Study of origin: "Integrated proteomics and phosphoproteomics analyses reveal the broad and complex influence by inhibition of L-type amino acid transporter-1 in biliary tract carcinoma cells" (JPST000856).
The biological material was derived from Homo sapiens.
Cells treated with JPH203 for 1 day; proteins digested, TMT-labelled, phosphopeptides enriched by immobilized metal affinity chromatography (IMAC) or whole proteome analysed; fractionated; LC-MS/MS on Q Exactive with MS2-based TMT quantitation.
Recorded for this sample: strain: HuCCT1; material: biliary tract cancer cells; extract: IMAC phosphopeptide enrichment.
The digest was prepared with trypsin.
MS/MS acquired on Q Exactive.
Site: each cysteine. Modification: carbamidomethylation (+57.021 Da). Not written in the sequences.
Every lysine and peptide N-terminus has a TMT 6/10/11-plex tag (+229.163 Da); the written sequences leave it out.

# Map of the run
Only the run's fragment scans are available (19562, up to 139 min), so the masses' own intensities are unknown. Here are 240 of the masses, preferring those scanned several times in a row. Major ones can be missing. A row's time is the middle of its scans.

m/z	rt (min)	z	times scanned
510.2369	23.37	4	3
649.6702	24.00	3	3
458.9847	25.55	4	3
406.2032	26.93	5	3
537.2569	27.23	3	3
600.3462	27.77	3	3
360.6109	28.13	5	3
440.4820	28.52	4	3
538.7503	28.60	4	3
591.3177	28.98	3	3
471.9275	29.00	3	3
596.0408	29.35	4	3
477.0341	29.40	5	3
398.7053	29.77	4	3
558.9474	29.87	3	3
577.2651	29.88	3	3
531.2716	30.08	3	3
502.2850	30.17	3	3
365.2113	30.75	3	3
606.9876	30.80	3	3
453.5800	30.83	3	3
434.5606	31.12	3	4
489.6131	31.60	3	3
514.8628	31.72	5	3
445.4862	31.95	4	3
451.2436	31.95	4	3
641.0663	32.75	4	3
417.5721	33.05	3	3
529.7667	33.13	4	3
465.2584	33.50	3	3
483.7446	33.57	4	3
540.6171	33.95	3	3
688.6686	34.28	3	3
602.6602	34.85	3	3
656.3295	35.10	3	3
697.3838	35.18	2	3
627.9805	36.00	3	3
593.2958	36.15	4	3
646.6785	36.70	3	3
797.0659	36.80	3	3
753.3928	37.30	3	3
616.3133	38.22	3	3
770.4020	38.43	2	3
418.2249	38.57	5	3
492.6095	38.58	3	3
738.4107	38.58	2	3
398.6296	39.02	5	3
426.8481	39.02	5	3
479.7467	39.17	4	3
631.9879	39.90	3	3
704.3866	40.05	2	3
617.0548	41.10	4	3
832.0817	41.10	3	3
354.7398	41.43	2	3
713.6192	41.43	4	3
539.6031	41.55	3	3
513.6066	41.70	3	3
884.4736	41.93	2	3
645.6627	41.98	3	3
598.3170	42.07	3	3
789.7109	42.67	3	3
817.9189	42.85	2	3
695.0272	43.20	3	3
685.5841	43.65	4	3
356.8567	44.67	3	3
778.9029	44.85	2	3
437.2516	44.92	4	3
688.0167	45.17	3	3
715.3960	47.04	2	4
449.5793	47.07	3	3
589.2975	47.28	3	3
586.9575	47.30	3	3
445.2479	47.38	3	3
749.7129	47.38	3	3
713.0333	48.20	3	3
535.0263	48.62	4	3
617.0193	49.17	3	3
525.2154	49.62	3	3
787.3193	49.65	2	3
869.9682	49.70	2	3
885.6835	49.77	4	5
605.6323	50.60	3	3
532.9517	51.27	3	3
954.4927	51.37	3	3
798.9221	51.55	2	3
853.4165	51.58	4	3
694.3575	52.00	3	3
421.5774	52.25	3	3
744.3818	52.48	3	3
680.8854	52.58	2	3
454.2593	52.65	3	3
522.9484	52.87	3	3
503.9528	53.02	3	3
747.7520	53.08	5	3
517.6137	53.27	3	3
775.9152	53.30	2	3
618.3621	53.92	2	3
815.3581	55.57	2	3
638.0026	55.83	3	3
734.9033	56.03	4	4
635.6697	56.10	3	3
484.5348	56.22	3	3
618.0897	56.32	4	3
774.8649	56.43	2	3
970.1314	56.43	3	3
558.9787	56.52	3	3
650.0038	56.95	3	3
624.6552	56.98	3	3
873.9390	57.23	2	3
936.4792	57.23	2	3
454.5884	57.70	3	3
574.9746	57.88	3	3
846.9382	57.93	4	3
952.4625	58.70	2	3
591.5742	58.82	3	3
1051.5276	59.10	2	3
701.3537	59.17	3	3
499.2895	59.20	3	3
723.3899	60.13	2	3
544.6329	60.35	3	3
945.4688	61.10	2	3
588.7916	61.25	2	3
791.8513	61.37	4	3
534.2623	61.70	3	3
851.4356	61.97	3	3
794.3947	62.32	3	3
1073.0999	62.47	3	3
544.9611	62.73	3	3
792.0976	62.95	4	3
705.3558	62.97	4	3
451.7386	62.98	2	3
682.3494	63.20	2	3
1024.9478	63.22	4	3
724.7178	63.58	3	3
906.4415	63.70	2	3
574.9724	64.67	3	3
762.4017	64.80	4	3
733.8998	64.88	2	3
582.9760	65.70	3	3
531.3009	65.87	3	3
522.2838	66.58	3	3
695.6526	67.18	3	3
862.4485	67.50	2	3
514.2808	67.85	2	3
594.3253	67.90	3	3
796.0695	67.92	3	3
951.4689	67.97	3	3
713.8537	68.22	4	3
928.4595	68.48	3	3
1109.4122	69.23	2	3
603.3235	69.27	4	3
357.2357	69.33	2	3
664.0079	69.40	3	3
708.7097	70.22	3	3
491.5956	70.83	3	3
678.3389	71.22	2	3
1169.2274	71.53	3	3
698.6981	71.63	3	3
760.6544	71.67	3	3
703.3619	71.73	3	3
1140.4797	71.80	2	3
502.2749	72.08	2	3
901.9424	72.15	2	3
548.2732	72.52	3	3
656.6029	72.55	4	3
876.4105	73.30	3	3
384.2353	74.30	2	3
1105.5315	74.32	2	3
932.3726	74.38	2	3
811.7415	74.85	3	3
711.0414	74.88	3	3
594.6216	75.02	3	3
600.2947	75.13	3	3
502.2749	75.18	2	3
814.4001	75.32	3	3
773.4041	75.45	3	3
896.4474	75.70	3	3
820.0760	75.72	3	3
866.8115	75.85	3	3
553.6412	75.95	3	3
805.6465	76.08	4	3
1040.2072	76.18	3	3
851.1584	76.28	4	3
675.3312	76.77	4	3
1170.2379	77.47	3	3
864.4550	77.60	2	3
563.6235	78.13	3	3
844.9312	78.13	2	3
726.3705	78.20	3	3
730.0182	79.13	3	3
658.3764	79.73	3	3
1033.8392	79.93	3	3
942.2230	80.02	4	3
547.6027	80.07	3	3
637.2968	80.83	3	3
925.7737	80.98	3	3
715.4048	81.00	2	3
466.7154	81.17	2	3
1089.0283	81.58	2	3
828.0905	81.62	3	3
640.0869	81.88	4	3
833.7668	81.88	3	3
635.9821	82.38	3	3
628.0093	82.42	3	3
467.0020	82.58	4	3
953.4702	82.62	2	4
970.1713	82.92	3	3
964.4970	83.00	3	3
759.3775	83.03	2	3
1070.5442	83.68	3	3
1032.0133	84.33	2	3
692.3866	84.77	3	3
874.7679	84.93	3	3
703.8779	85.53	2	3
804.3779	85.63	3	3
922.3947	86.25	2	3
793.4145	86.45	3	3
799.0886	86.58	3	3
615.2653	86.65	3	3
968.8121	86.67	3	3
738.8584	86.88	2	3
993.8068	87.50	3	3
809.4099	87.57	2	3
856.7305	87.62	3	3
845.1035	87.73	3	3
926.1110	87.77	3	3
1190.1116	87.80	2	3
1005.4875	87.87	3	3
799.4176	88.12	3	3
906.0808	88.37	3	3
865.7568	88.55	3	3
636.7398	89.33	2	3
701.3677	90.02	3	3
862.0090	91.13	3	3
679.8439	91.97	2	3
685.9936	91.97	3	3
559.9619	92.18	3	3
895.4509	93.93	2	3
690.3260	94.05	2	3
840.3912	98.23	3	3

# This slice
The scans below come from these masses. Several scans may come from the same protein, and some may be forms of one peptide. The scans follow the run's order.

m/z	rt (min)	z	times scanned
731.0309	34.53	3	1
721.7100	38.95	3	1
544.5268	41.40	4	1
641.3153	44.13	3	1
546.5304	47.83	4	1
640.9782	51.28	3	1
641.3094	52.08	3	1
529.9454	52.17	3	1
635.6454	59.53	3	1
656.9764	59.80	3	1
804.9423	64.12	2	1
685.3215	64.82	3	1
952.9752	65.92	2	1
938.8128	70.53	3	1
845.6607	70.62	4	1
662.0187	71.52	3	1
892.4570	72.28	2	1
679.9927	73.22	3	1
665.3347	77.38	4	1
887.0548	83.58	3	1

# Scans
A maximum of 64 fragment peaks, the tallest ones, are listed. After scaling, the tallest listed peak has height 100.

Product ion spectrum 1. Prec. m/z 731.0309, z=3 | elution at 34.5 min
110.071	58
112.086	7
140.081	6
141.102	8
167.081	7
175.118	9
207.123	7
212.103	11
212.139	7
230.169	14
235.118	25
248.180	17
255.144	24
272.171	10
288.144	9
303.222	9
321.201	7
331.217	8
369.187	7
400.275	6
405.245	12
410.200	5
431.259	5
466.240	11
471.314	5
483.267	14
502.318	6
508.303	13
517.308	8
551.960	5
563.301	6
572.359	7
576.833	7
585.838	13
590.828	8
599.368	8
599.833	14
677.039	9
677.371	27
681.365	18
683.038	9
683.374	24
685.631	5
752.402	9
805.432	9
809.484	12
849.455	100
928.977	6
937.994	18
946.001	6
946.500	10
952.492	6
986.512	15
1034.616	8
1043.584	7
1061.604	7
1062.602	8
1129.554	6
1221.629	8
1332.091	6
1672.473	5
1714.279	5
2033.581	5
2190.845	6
Fragment matches:
175.118: y1
272.171: y2
483.267: y4
681.365: y6
752.402: y7
849.455: y8
986.512: y9
331.217: b1
255.144: y2-NH3
369.187: y3-NH3
466.240: y4-NH3
303.222: a1
410.200: internal PTPN
110.071: Imm-H
112.086: Imm-R-NH3
230.169: intact tag
Sequence: TAM[Oxidation]RVS[Phospho]PHHPAPTPNPR
Confidence in the match: 0.95

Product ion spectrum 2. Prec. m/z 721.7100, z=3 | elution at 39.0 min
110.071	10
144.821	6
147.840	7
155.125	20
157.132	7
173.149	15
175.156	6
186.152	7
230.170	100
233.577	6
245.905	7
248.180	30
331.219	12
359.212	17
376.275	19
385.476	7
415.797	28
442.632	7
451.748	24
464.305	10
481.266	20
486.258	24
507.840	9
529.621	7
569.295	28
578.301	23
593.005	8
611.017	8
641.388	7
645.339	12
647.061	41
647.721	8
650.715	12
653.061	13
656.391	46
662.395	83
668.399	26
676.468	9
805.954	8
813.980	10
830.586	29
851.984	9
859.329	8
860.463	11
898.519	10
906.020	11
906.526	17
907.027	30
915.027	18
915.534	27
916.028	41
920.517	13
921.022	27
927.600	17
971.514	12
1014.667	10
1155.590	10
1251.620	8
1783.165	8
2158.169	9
Fragment matches:
376.275: y1
830.586: y3
415.797: y3++
359.212: b1
645.339: b4
451.748: b6++
971.514: b7-H3PO4
486.258: b7-H3PO4++
331.219: a1
230.170: intact tag
Sequence: ETGQTRS[Phospho]PS[Phospho]PKK
Confidence in the match: 0.95

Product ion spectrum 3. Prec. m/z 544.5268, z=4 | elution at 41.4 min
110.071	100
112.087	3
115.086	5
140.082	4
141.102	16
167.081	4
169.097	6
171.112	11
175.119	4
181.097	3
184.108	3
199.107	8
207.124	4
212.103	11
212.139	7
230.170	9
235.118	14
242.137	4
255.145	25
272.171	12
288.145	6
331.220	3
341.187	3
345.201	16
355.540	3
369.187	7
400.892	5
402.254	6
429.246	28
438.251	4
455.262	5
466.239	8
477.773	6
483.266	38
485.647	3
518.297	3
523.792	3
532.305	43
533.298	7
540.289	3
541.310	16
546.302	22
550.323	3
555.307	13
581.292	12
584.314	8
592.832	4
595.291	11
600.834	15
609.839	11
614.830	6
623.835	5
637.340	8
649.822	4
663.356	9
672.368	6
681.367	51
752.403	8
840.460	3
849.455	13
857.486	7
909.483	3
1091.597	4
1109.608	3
Compared with scan 1, the neutral mass is about 15.99 Da lighter. Shared peaks include that scan's b1, y1, y2, y4, y6, y7 and y8.
Fragment matches:
175.119: y1
272.171: y2
483.266: y4
242.137: y4++
584.314: y5
681.367: y6
341.187: y6++
752.403: y7
849.455: y8
331.220: b1
402.254: b2
533.298: b3
345.201: b4++
595.291: b8++
255.145: y2-NH3
369.187: y3-NH3
466.239: y4-NH3
663.356: y6-H2O
672.368: b4-NH3
857.486: b6-H3PO4
429.246: b6-H3PO4++
477.773: b7-H3PO4++
1091.597: b8-H3PO4
546.302: b8-H3PO4++
614.830: b9-H3PO4++
141.102: internal PA-CO
169.097: internal PA
171.112: internal PT-CO
181.097: internal PT-H2O
184.108: internal PN-CO
199.107: internal PT
207.124: internal PH-CO
212.103: internal PN
235.118: internal PH
110.071: Imm-H
112.087: Imm-R-NH3
230.170: intact tag
Sequence: TAMRVS[Phospho]PHHPAPTPNPR
Confidence in the match: 0.99

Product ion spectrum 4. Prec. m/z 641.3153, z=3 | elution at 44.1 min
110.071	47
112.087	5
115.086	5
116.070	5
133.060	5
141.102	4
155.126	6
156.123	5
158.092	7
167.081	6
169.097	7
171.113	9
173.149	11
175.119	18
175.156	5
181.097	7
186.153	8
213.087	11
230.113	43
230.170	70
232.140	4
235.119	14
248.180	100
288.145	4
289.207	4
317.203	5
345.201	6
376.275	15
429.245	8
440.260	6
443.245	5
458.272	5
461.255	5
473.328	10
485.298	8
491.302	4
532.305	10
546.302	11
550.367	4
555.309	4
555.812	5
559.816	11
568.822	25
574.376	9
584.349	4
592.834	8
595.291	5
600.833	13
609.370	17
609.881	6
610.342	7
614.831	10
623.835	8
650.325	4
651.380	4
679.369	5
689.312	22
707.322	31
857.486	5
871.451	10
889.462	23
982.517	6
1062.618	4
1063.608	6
Fragment matches:
133.060: y1
230.113: y2
345.201: b4++
595.291: b8++
213.087: y2-NH3
857.486: b6-H3PO4
429.245: b6-H3PO4++
546.302: b8-H3PO4++
614.831: b9-H3PO4++
110.071: Imm-H
112.087: Imm-R-NH3
230.170: intact tag
Sequence: TAMRVS[Phospho]PHHPAPTPN
Confidence in the match: 0.35

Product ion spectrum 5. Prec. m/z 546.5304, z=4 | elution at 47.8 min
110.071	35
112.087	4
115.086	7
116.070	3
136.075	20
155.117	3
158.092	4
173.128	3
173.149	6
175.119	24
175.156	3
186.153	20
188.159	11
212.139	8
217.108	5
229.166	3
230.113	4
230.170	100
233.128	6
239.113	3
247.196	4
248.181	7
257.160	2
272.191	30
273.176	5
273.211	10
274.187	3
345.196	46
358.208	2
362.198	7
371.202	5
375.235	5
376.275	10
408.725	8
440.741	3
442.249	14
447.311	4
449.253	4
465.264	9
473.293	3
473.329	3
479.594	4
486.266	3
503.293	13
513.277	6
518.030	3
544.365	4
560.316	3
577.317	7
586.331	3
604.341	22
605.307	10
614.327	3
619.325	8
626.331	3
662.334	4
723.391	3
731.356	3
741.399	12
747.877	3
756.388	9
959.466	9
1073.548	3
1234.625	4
Fragment matches: no ion series assigned
Sequence: no peptide assigned

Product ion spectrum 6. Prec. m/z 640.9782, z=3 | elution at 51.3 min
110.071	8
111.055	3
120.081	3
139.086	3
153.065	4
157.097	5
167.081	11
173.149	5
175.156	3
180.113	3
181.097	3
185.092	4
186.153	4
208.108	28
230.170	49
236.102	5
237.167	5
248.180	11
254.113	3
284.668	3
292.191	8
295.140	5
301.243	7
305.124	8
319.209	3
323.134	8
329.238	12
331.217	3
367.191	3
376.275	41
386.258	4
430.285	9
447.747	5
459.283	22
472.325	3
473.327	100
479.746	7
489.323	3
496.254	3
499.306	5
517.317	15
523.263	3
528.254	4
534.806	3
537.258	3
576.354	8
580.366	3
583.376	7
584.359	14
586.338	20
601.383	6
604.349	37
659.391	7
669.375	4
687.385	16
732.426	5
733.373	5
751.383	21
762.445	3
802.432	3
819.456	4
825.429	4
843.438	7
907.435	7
Fragment matches:
376.275: y1
473.327: y2
237.167: y2++
601.383: y3
732.426: y4
819.456: y5
329.238: b1
430.285: b2
517.317: b3
604.349: b4
751.383: b5
583.376: y3-H2O
584.359: y3-NH3
802.432: y5-NH3
499.306: b3-H2O
586.338: b4-H2O
687.385: b5-CH4SO
733.373: b5-H2O
907.435: b7-H3PO4
301.243: a1
489.323: a3
576.354: a4
157.097: internal PS-CO
167.081: internal PS-H2O
185.092: internal PS
230.170: intact tag
Sequence: VTSSM[Oxidation]SS[Phospho]PSMQPK
Confidence in the match: 0.85
Could also be: VTSSM[Oxidation]S[Phospho]SPSMQPK (0.10)
Same sequence; the site is what is uncertain.

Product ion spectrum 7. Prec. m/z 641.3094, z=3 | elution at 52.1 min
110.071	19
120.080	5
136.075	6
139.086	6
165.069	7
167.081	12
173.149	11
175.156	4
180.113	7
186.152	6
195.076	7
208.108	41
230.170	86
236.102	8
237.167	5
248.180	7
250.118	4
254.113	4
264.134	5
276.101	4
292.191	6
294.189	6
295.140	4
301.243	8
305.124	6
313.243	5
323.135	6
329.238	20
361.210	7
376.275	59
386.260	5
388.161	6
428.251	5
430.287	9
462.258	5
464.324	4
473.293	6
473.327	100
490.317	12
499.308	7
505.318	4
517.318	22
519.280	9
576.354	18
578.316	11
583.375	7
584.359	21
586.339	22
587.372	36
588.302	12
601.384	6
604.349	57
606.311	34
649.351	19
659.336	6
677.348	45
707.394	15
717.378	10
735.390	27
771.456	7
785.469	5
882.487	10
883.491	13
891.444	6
Fragment matches:
376.275: y1
473.327: y2
237.167: y2++
601.384: y3
329.238: b1
430.287: b2
517.318: b3
604.349: b4
735.390: b5
583.375: y3-H2O
584.359: y3-NH3
771.456: y5-CH4SO
499.308: b3-H2O
586.339: b4-H2O
717.378: b5-H2O
891.444: b7-H3PO4
301.243: a1
576.354: a4
707.394: a5
230.170: intact tag
Sequence: VTSSMSS[Phospho]PSM[Oxidation]QPK picked at isotope +1
Confidence in the match: 0.75
Could also be: VTSSMS[Phospho]SPSM[Oxidation]QPK picked at isotope +1 (0.15); VTSSMSSPS[Phospho]M[Oxidation]QPK picked at isotope +1 (0.05)
Same sequence; the site is what is uncertain.

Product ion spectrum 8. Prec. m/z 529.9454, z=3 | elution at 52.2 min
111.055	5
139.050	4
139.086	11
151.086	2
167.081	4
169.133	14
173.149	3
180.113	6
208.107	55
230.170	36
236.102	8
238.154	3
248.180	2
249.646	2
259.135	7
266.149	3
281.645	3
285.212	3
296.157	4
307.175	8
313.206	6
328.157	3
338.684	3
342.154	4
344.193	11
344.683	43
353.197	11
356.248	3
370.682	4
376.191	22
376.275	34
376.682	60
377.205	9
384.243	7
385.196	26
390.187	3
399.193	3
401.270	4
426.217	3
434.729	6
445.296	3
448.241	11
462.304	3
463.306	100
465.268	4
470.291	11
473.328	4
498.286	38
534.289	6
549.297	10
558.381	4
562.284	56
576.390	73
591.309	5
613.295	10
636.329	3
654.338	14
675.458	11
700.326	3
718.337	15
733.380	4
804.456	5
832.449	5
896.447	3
Fragment matches:
376.275: y1
463.306: y2
576.390: y3
675.458: y4
377.205: b1
448.241: b2
562.284: b3
445.296: y2-H2O
558.381: y3-H2O
384.243: b2-CH4SO
498.286: b3-CH4SO
718.337: b5-H3PO4
534.289: a3
230.170: intact tag
Sequence: M[Oxidation]ANSS[Phospho]PVLSK
Confidence in the match: 0.80
Could also be: M[Oxidation]ANS[Phospho]SPVLSK (0.20)
Same sequence; the site is what is uncertain.

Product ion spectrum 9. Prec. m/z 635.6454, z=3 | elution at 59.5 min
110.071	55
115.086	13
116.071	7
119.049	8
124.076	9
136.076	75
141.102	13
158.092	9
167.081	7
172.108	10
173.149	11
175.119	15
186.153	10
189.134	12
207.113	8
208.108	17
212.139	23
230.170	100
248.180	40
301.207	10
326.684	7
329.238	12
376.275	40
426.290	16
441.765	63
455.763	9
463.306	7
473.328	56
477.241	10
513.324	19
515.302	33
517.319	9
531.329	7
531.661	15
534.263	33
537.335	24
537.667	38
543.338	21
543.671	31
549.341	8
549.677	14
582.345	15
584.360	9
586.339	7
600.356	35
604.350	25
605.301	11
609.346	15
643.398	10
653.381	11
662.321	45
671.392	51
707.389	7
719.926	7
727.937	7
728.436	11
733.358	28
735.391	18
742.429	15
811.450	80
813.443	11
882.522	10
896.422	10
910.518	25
Compared with scan 6, this peptide measures about 16.00 Da lighter. Shared peaks include that scan's b1, b3, b4, y1 and y2. Moved by the same mass: scan 6's b5 to 735.391.
Fragment matches:
376.275: y1
473.328: y2
329.238: b1
517.319: b3
604.350: b4
735.391: b5
584.360: y3-NH3
586.339: b4-H2O
230.170: intact tag
Sequence: VTSSMSS[Phospho]PSMQPK
Confidence in the match: 0.55
Could also be: VTSSMSSPS[Phospho]MQPK (0.20); VTSSMS[Phospho]SPSMQPK (0.15)
Same sequence; the site is what is uncertain.

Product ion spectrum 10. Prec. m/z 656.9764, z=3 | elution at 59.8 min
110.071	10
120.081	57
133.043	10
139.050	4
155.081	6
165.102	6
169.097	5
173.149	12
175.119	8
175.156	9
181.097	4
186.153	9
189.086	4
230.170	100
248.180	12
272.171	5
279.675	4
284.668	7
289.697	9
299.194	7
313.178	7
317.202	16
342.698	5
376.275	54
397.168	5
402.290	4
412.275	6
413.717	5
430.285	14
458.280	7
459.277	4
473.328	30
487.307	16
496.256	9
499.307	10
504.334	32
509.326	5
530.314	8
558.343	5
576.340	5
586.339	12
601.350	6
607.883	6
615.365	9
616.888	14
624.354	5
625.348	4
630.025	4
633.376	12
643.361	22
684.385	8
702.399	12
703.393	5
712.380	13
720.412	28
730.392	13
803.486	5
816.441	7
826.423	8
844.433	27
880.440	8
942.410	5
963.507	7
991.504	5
Fragment matches:
376.275: y1
504.334: y2
633.376: y3
720.412: y4
880.440: y5
317.202: b1
430.285: b2
942.410: b7
487.307: y2-NH3
615.365: y3-H2O
702.399: y4-H2O
412.275: b2-H2O
499.307: b3-H3PO4
586.339: b4-H3PO4
643.361: b5-H3PO4
730.392: b6-H3PO4
844.433: b7-H3PO4
991.504: b8-H3PO4
402.290: a2
120.081: Imm-F
133.043: Imm-C(cam)
230.170: intact tag
Sequence: SLS[Phospho]SGSNFCSEQK
Confidence in the match: 0.60
Could also be: SLSS[Phospho]GSNFCSEQK (0.30); SLSSGS[Phospho]NFCSEQK (0.05)
Same sequence; the site is what is uncertain.

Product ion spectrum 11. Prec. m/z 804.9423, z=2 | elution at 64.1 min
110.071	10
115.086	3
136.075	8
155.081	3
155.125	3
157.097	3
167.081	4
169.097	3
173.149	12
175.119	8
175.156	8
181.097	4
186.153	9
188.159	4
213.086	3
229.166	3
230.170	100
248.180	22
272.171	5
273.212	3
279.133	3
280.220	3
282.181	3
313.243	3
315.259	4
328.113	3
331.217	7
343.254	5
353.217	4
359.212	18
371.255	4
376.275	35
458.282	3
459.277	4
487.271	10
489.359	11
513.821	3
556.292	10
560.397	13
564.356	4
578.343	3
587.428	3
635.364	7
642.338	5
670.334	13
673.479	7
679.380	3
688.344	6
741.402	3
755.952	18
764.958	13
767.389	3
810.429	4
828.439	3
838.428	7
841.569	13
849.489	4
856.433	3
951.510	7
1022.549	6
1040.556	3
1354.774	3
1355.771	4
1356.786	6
Fragment matches:
376.275: y1
489.359: y2
560.397: y3
673.479: y4
841.569: y6
359.212: b1
487.271: b2
556.292: b3-H3PO4
670.334: b4-H3PO4
767.389: b5-H3PO4
838.428: b6-H3PO4
951.510: b7-H3PO4
1022.549: b8-H3PO4
331.217: a1
459.277: a2
755.952: p-H3PO4++
282.181: internal PAL
353.217: internal PALA
230.170: intact tag
Sequence: EQS[Phospho]NPALAIK
Confidence in the match: 0.99

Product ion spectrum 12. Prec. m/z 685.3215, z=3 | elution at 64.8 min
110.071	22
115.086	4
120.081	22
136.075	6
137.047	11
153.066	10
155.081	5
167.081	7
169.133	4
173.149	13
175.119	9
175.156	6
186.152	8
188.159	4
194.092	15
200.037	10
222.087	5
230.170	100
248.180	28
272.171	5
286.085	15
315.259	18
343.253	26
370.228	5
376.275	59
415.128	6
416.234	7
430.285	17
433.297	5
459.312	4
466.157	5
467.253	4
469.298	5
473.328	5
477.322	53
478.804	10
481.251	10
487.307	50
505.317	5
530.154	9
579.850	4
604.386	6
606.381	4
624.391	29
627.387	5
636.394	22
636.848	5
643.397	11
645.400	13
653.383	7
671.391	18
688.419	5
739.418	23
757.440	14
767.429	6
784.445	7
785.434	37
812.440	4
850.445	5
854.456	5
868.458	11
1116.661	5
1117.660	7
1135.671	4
Fragment matches:
376.275: y1
477.322: y2
624.391: y3
739.418: y4
868.458: y5
343.253: b1
430.285: b2
487.307: b3
671.391: b5
785.434: b6
606.381: y3-H2O
850.445: y5-H2O
469.298: b3-H2O
653.383: b5-H2O
767.429: b6-H2O
854.456: b7-H2O
315.259: a1
459.312: a3
643.397: a5
757.440: a6
155.081: internal GP
120.081: Imm-F
230.170: intact tag
Sequence: LSGPSNSS[Phospho]M[Oxidation]EDFTK
Confidence in the match: 0.65
Could also be: LSGPSNS[Phospho]SM[Oxidation]EDFTK (0.35)
Same sequence; the site is what is uncertain.

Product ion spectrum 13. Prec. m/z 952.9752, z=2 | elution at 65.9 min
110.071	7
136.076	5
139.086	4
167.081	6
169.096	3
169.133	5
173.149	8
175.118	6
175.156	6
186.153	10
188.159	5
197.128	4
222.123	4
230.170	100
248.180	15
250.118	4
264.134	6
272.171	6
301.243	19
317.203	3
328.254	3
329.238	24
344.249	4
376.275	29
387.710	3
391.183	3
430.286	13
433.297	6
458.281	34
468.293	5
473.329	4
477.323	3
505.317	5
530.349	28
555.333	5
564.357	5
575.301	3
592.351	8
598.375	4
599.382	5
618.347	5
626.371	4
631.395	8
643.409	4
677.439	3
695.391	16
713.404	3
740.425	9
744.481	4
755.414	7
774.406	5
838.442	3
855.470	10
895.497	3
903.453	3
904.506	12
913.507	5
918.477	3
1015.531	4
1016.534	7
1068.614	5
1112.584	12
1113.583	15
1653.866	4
Fragment matches:
376.275: y1
505.317: y2
592.351: y3
755.414: y4
918.477: y5
1015.531: y6
1112.584: y7
329.238: b1
458.281: b2
555.333: b3
626.371: b4
695.391: b5-H3PO4
301.243: a1
430.286: a2
598.375: a4
136.076: Imm-Y
230.170: intact tag
1113.583: y7 M+1
Sequence: VEPAS[Phospho]PPYYSEK
Confidence in the match: 0.99

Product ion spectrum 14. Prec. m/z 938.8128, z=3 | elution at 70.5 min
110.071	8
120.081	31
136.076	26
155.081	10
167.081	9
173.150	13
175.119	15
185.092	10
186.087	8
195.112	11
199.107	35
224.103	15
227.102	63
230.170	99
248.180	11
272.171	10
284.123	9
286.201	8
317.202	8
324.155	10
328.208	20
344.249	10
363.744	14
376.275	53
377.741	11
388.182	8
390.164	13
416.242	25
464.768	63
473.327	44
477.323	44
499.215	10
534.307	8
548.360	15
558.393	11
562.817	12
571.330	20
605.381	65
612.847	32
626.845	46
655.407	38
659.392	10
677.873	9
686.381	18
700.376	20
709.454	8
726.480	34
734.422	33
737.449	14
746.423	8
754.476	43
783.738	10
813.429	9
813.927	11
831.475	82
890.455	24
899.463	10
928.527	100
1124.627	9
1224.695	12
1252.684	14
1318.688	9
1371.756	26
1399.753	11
Fragment matches:
376.275: y1
477.323: y2
548.360: y3
605.381: y4
734.422: y5
831.475: y6
416.242: y6++
928.527: y7
464.768: y7++
655.407: b4-H3PO4
328.208: b4-H3PO4++
754.476: b5-H3PO4
377.741: b5-H3PO4++
534.307: b8-H3PO4++
1124.627: b9-H3PO4
562.817: b9-H3PO4++
1252.684: b10-H3PO4
626.845: b10-H3PO4++
1399.753: b11-H3PO4
700.376: b11-H3PO4++
813.429: b13-H3PO4++
558.393: a3
167.081: internal PS-H2O
185.092: internal PS
186.087: internal GQ
195.112: internal PP
199.107: internal PE-CO
227.102: internal PE
284.123: internal PEG
324.155: internal PPE
390.164: internal PEY
499.215: internal PSEGQ
120.081: Imm-F
136.076: Imm-Y
230.170: intact tag
813.927: b13-H3PO4++ M+1
Sequence: RTVS[Phospho]VPSEGQFPEYPPEGATK
Confidence in the match: 0.90
Could also be: RT[Phospho]VSVPSEGQFPEYPPEGATK (0.10)
Same sequence; the site is what is uncertain.

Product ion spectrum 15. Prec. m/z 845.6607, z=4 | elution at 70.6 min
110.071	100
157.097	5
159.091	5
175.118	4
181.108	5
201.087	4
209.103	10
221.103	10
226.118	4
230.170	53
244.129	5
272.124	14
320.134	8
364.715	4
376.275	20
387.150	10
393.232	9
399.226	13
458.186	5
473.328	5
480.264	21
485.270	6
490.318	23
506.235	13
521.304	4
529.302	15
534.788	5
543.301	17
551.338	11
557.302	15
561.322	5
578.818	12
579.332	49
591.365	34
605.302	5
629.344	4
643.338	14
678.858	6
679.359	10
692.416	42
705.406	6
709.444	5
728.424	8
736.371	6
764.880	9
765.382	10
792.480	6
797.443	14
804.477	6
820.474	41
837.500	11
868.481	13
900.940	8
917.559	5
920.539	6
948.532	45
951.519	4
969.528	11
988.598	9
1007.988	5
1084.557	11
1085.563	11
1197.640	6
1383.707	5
Fragment matches:
376.275: y1
490.318: y2
591.365: y3
728.424: y4
364.715: y4++
393.232: b1
480.264: b2
579.332: b3
692.416: b4
820.474: b5
948.532: b6
543.301: b7++
578.818: b8++
643.338: b9++
678.858: b10++
797.443: y5-H3PO4
399.226: y5-H3PO4++
868.481: y6-H3PO4
969.528: y7-H3PO4
485.270: y7-H3PO4++
1084.557: y8-H3PO4
1197.640: y9-H3PO4
1383.707: y11-H3PO4
561.322: b3-H2O
534.788: b7-NH3++
551.338: a3
792.480: a5
920.539: a6
157.097: internal GV
181.108: internal HA-CO
201.087: internal AE
209.103: internal HA
272.124: internal AEA
387.150: internal DGVD
110.071: Imm-H
230.170: intact tag
679.359: b10++ M+1
1085.563: y8-H3PO4 M+1
Sequence: YSVLQQHAEANGVDGVDALDTAS[Phospho]HTNK picked at isotope +1
Confidence in the match: 0.90
Could also be: YSVLQQHAEAN[Deamidated]GVDGVDALDT[Phospho]ASHTNK (0.05)

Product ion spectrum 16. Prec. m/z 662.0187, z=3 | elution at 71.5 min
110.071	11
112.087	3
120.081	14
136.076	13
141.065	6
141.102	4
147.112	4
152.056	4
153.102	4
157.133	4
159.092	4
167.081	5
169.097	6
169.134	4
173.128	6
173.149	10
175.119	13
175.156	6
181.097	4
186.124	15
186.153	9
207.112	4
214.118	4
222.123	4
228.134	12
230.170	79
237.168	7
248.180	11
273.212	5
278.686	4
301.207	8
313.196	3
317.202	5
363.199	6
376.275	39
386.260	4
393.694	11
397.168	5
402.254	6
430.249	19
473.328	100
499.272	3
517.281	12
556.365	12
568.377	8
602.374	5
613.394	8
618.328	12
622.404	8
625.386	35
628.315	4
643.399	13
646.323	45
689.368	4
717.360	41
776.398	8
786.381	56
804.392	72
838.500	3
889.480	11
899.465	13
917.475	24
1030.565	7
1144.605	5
Fragment matches:
376.275: y1
473.328: y2
237.168: y2++
301.207: b1
430.249: b2
517.281: b3
646.323: b4
717.360: b5
804.392: b6
917.475: b7
1030.565: b8
1144.605: b9
556.365: y3-H3PO4
278.686: y3-H3PO4++
643.399: y4-H3PO4
499.272: b3-H2O
628.315: b4-H2O
786.381: b6-H2O
899.465: b7-H2O
273.212: a1
402.254: a2
618.328: a4
689.368: a5
776.398: a6
889.480: a7
186.124: internal NV-CO
214.118: internal NV
228.134: internal LN
230.170: intact tag
Sequence: AESEASLLNVST[Phospho]PK
Confidence in the match: 0.98

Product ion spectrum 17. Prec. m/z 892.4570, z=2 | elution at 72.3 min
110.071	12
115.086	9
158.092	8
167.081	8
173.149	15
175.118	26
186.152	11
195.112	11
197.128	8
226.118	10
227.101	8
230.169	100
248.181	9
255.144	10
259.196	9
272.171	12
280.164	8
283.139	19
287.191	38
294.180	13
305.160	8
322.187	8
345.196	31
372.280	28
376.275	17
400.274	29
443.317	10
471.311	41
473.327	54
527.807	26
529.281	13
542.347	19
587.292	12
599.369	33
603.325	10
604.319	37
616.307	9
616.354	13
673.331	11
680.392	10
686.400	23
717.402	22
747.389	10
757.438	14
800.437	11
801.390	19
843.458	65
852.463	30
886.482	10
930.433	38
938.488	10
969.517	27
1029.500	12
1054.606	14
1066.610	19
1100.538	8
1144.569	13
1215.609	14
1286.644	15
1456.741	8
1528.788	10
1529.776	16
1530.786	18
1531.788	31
Fragment matches:
175.118: y1
322.187: y2
604.319: y5
717.402: y6
287.191: b1
400.274: b2
471.311: b3
542.347: b4
599.369: b5
686.400: b6
757.438: b7
886.482: b8
158.092: y1-NH3
305.160: y2-NH3
587.292: y5-NH3
800.437: y7-H3PO4
1144.569: y11-H3PO4
1215.609: y12-H3PO4
1286.644: y13-H3PO4
969.517: b9-H3PO4
259.196: a1
372.280: a2
443.317: a3
843.458: p-H3PO4++
283.139: internal PAN
230.169: intact tag
Sequence: GLAAGSAET[Phospho]LPANFR
Confidence in the match: 0.90

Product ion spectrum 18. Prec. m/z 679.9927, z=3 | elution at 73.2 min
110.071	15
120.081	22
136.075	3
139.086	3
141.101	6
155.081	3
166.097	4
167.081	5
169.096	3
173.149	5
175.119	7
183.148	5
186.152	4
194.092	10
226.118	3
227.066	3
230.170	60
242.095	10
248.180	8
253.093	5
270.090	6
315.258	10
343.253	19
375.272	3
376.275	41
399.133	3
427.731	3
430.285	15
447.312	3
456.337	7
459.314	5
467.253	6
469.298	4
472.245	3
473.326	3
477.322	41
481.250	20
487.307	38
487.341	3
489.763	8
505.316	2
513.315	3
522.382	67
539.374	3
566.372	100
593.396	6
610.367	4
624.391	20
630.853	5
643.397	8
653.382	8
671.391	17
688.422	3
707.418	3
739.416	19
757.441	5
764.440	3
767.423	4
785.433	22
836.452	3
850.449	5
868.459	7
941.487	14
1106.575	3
Fragment matches:
376.275: y1
477.322: y2
624.391: y3
739.416: y4
868.459: y5
343.253: b1
430.285: b2
487.307: b3
671.391: b5
785.433: b6
850.449: y5-H2O
469.298: b3-H2O
653.382: b5-H2O
767.423: b6-H2O
941.487: b8-H3PO4
315.258: a1
459.314: a3
643.397: a5
757.441: a6
155.081: internal GP
120.081: Imm-F
230.170: intact tag
Sequence: LSGPSNS[Phospho]SMEDFTK
Confidence in the match: 0.85
Could also be: LSGPSNSS[Phospho]MEDFTK (0.15)
Same sequence; the site is what is uncertain.

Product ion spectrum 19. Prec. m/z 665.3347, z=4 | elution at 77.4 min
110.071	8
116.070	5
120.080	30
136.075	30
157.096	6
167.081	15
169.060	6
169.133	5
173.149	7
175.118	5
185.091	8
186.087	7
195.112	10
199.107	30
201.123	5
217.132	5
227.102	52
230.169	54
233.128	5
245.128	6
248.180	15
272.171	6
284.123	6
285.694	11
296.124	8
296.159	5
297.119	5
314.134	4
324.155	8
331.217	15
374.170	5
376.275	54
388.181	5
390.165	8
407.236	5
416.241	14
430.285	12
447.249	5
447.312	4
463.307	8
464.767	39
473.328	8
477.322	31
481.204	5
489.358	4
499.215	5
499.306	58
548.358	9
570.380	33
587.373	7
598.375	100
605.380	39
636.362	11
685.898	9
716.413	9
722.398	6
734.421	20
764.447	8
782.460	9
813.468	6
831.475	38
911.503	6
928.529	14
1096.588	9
Compared with scan 14, this peptide measures about 156.11 Da lighter. Recurring here: scan 14's y2, y3, y4, y5, y6, y6++, y7 and y7++.
Fragment matches:
376.275: y1
477.322: y2
548.358: y3
605.380: y4
734.421: y5
831.475: y6
416.241: y6++
928.529: y7
464.767: y7++
331.217: b1
430.285: b2
587.373: y4-H2O
716.413: y5-H2O
813.468: y6-H2O
407.236: y6-H2O++
499.306: b3-H3PO4
598.375: b4-H3PO4
782.460: b6-H3PO4
911.503: b7-H3PO4
1096.588: b9-H3PO4
157.096: internal PS-CO
167.081: internal PS-H2O
185.091: internal PS
186.087: internal GQ
195.112: internal PP
199.107: internal PE-CO
217.132: internal FP-CO
227.102: internal PE
245.128: internal FP
284.123: internal PEG
296.124: internal PSE-H2O
314.134: internal PSE
324.155: internal PPE
374.170: internal FPE
390.165: internal PEY
499.215: internal PSEGQ
120.080: Imm-F
136.075: Imm-Y
230.169: intact tag
Sequence: TVS[Phospho]VPSEGQFPEYPPEGATK
Confidence in the match: 0.98

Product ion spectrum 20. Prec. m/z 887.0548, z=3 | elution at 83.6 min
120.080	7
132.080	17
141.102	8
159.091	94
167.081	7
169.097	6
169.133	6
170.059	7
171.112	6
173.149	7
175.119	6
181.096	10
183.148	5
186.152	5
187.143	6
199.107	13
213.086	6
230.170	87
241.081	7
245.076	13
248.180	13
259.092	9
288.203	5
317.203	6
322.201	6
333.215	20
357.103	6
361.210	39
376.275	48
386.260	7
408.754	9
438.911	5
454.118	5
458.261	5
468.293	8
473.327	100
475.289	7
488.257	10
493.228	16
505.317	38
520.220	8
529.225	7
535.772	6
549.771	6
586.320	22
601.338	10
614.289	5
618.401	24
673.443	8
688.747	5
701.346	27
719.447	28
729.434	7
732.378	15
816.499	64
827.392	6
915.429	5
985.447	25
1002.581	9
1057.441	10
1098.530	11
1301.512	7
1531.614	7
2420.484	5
Fragment matches:
376.275: y1
505.317: y2
618.401: y3
719.447: y4
816.499: y5
408.754: y5++
1002.581: y6
361.210: b1
458.261: b2
586.320: b3
701.346: b4
827.392: b6-H3PO4
1057.441: b8-H3PO4
1301.512: b10-H3PO4
333.215: a1
171.112: internal PT-CO
181.096: internal PT-H2O
199.107: internal PT
241.081: internal EE-H2O
245.076: internal DE
259.092: internal EE
159.091: Imm-W
230.170: intact tag
Sequence: MPQDGS[Phospho]DDEDEEWPTLEK
Confidence in the match: 0.99

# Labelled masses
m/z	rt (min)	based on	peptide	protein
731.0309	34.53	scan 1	TAM[Oxidation]RVS[Phospho]PHHPAPTPNPR	RUNX1
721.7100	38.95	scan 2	ETGQTRS[Phospho]PS[Phospho]PKK	CWC25
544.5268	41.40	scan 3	TAMRVS[Phospho]PHHPAPTPNPR	RUNX1
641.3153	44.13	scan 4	TAMRVS[Phospho]PHHPAPTPN (only a guess)	RUNX1, if the peptide is right
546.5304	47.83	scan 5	not assigned	-
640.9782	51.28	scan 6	VTSSM[Oxidation]SS[Phospho]PSMQPK (site uncertain)	PPFIA1
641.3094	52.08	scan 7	VTSSMSS[Phospho]PSM[Oxidation]QPK picked at isotope +1 (site uncertain)	PPFIA1
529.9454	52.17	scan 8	M[Oxidation]ANSS[Phospho]PVLSK (site uncertain)	CWC25
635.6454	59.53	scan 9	VTSSMSS[Phospho]PSMQPK (site uncertain)	PPFIA1
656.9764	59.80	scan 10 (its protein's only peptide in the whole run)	SLS[Phospho]SGSNFCSEQK (site uncertain)	MBD4 (rests on one peptide)
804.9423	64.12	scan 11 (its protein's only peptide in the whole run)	EQS[Phospho]NPALAIK	CDK7 (rests on one peptide)
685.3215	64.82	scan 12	LSGPSNSS[Phospho]M[Oxidation]EDFTK (site uncertain)	RASAL2 (or a close relative)
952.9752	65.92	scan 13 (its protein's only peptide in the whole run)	VEPAS[Phospho]PPYYSEK	PPARG (rests on one peptide)
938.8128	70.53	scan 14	RTVS[Phospho]VPSEGQFPEYPPEGATK (site uncertain)	RASAL2
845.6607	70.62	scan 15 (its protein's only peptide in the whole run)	YSVLQQHAEANGVDGVDALDTAS[Phospho]HTNK picked at isotope +1 (modification uncertain)	SORT1 (rests on one peptide)
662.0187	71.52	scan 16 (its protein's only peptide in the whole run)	AESEASLLNVST[Phospho]PK	ATAD5 (rests on one peptide)
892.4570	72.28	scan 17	GLAAGSAET[Phospho]LPANFR	PPFIA1
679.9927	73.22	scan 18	LSGPSNS[Phospho]SMEDFTK (site uncertain)	RASAL2 (or a close relative)
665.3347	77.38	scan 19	TVS[Phospho]VPSEGQFPEYPPEGATK	RASAL2
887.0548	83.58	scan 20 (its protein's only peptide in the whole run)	MPQDGS[Phospho]DDEDEEWPTLEK	BYSL (rests on one peptide)

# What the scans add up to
- Scans 2 and 8: 2 peptides of Pre-mRNA-splicing factor CWC25 homolog (CWC25, Q9NXE8). These scans cover residues 214-223 and 310-321 of its 425 residues.
- Scans 6, 7, 9 and 17: 2 peptides of Liprin-alpha-1 (PPFIA1, Q13136). These scans cover residues 1151-1178 of its 1202 residues.
- Scans 12, 14, 18 and 19: 3 peptides of Isoform 2 of Ras GTPase-activating protein nGAP (RASAL2, Q9UJF2-2). These scans cover residues 131-151 and 964-977 of its 1280 residues. 1 of the peptides could also come from a close relative.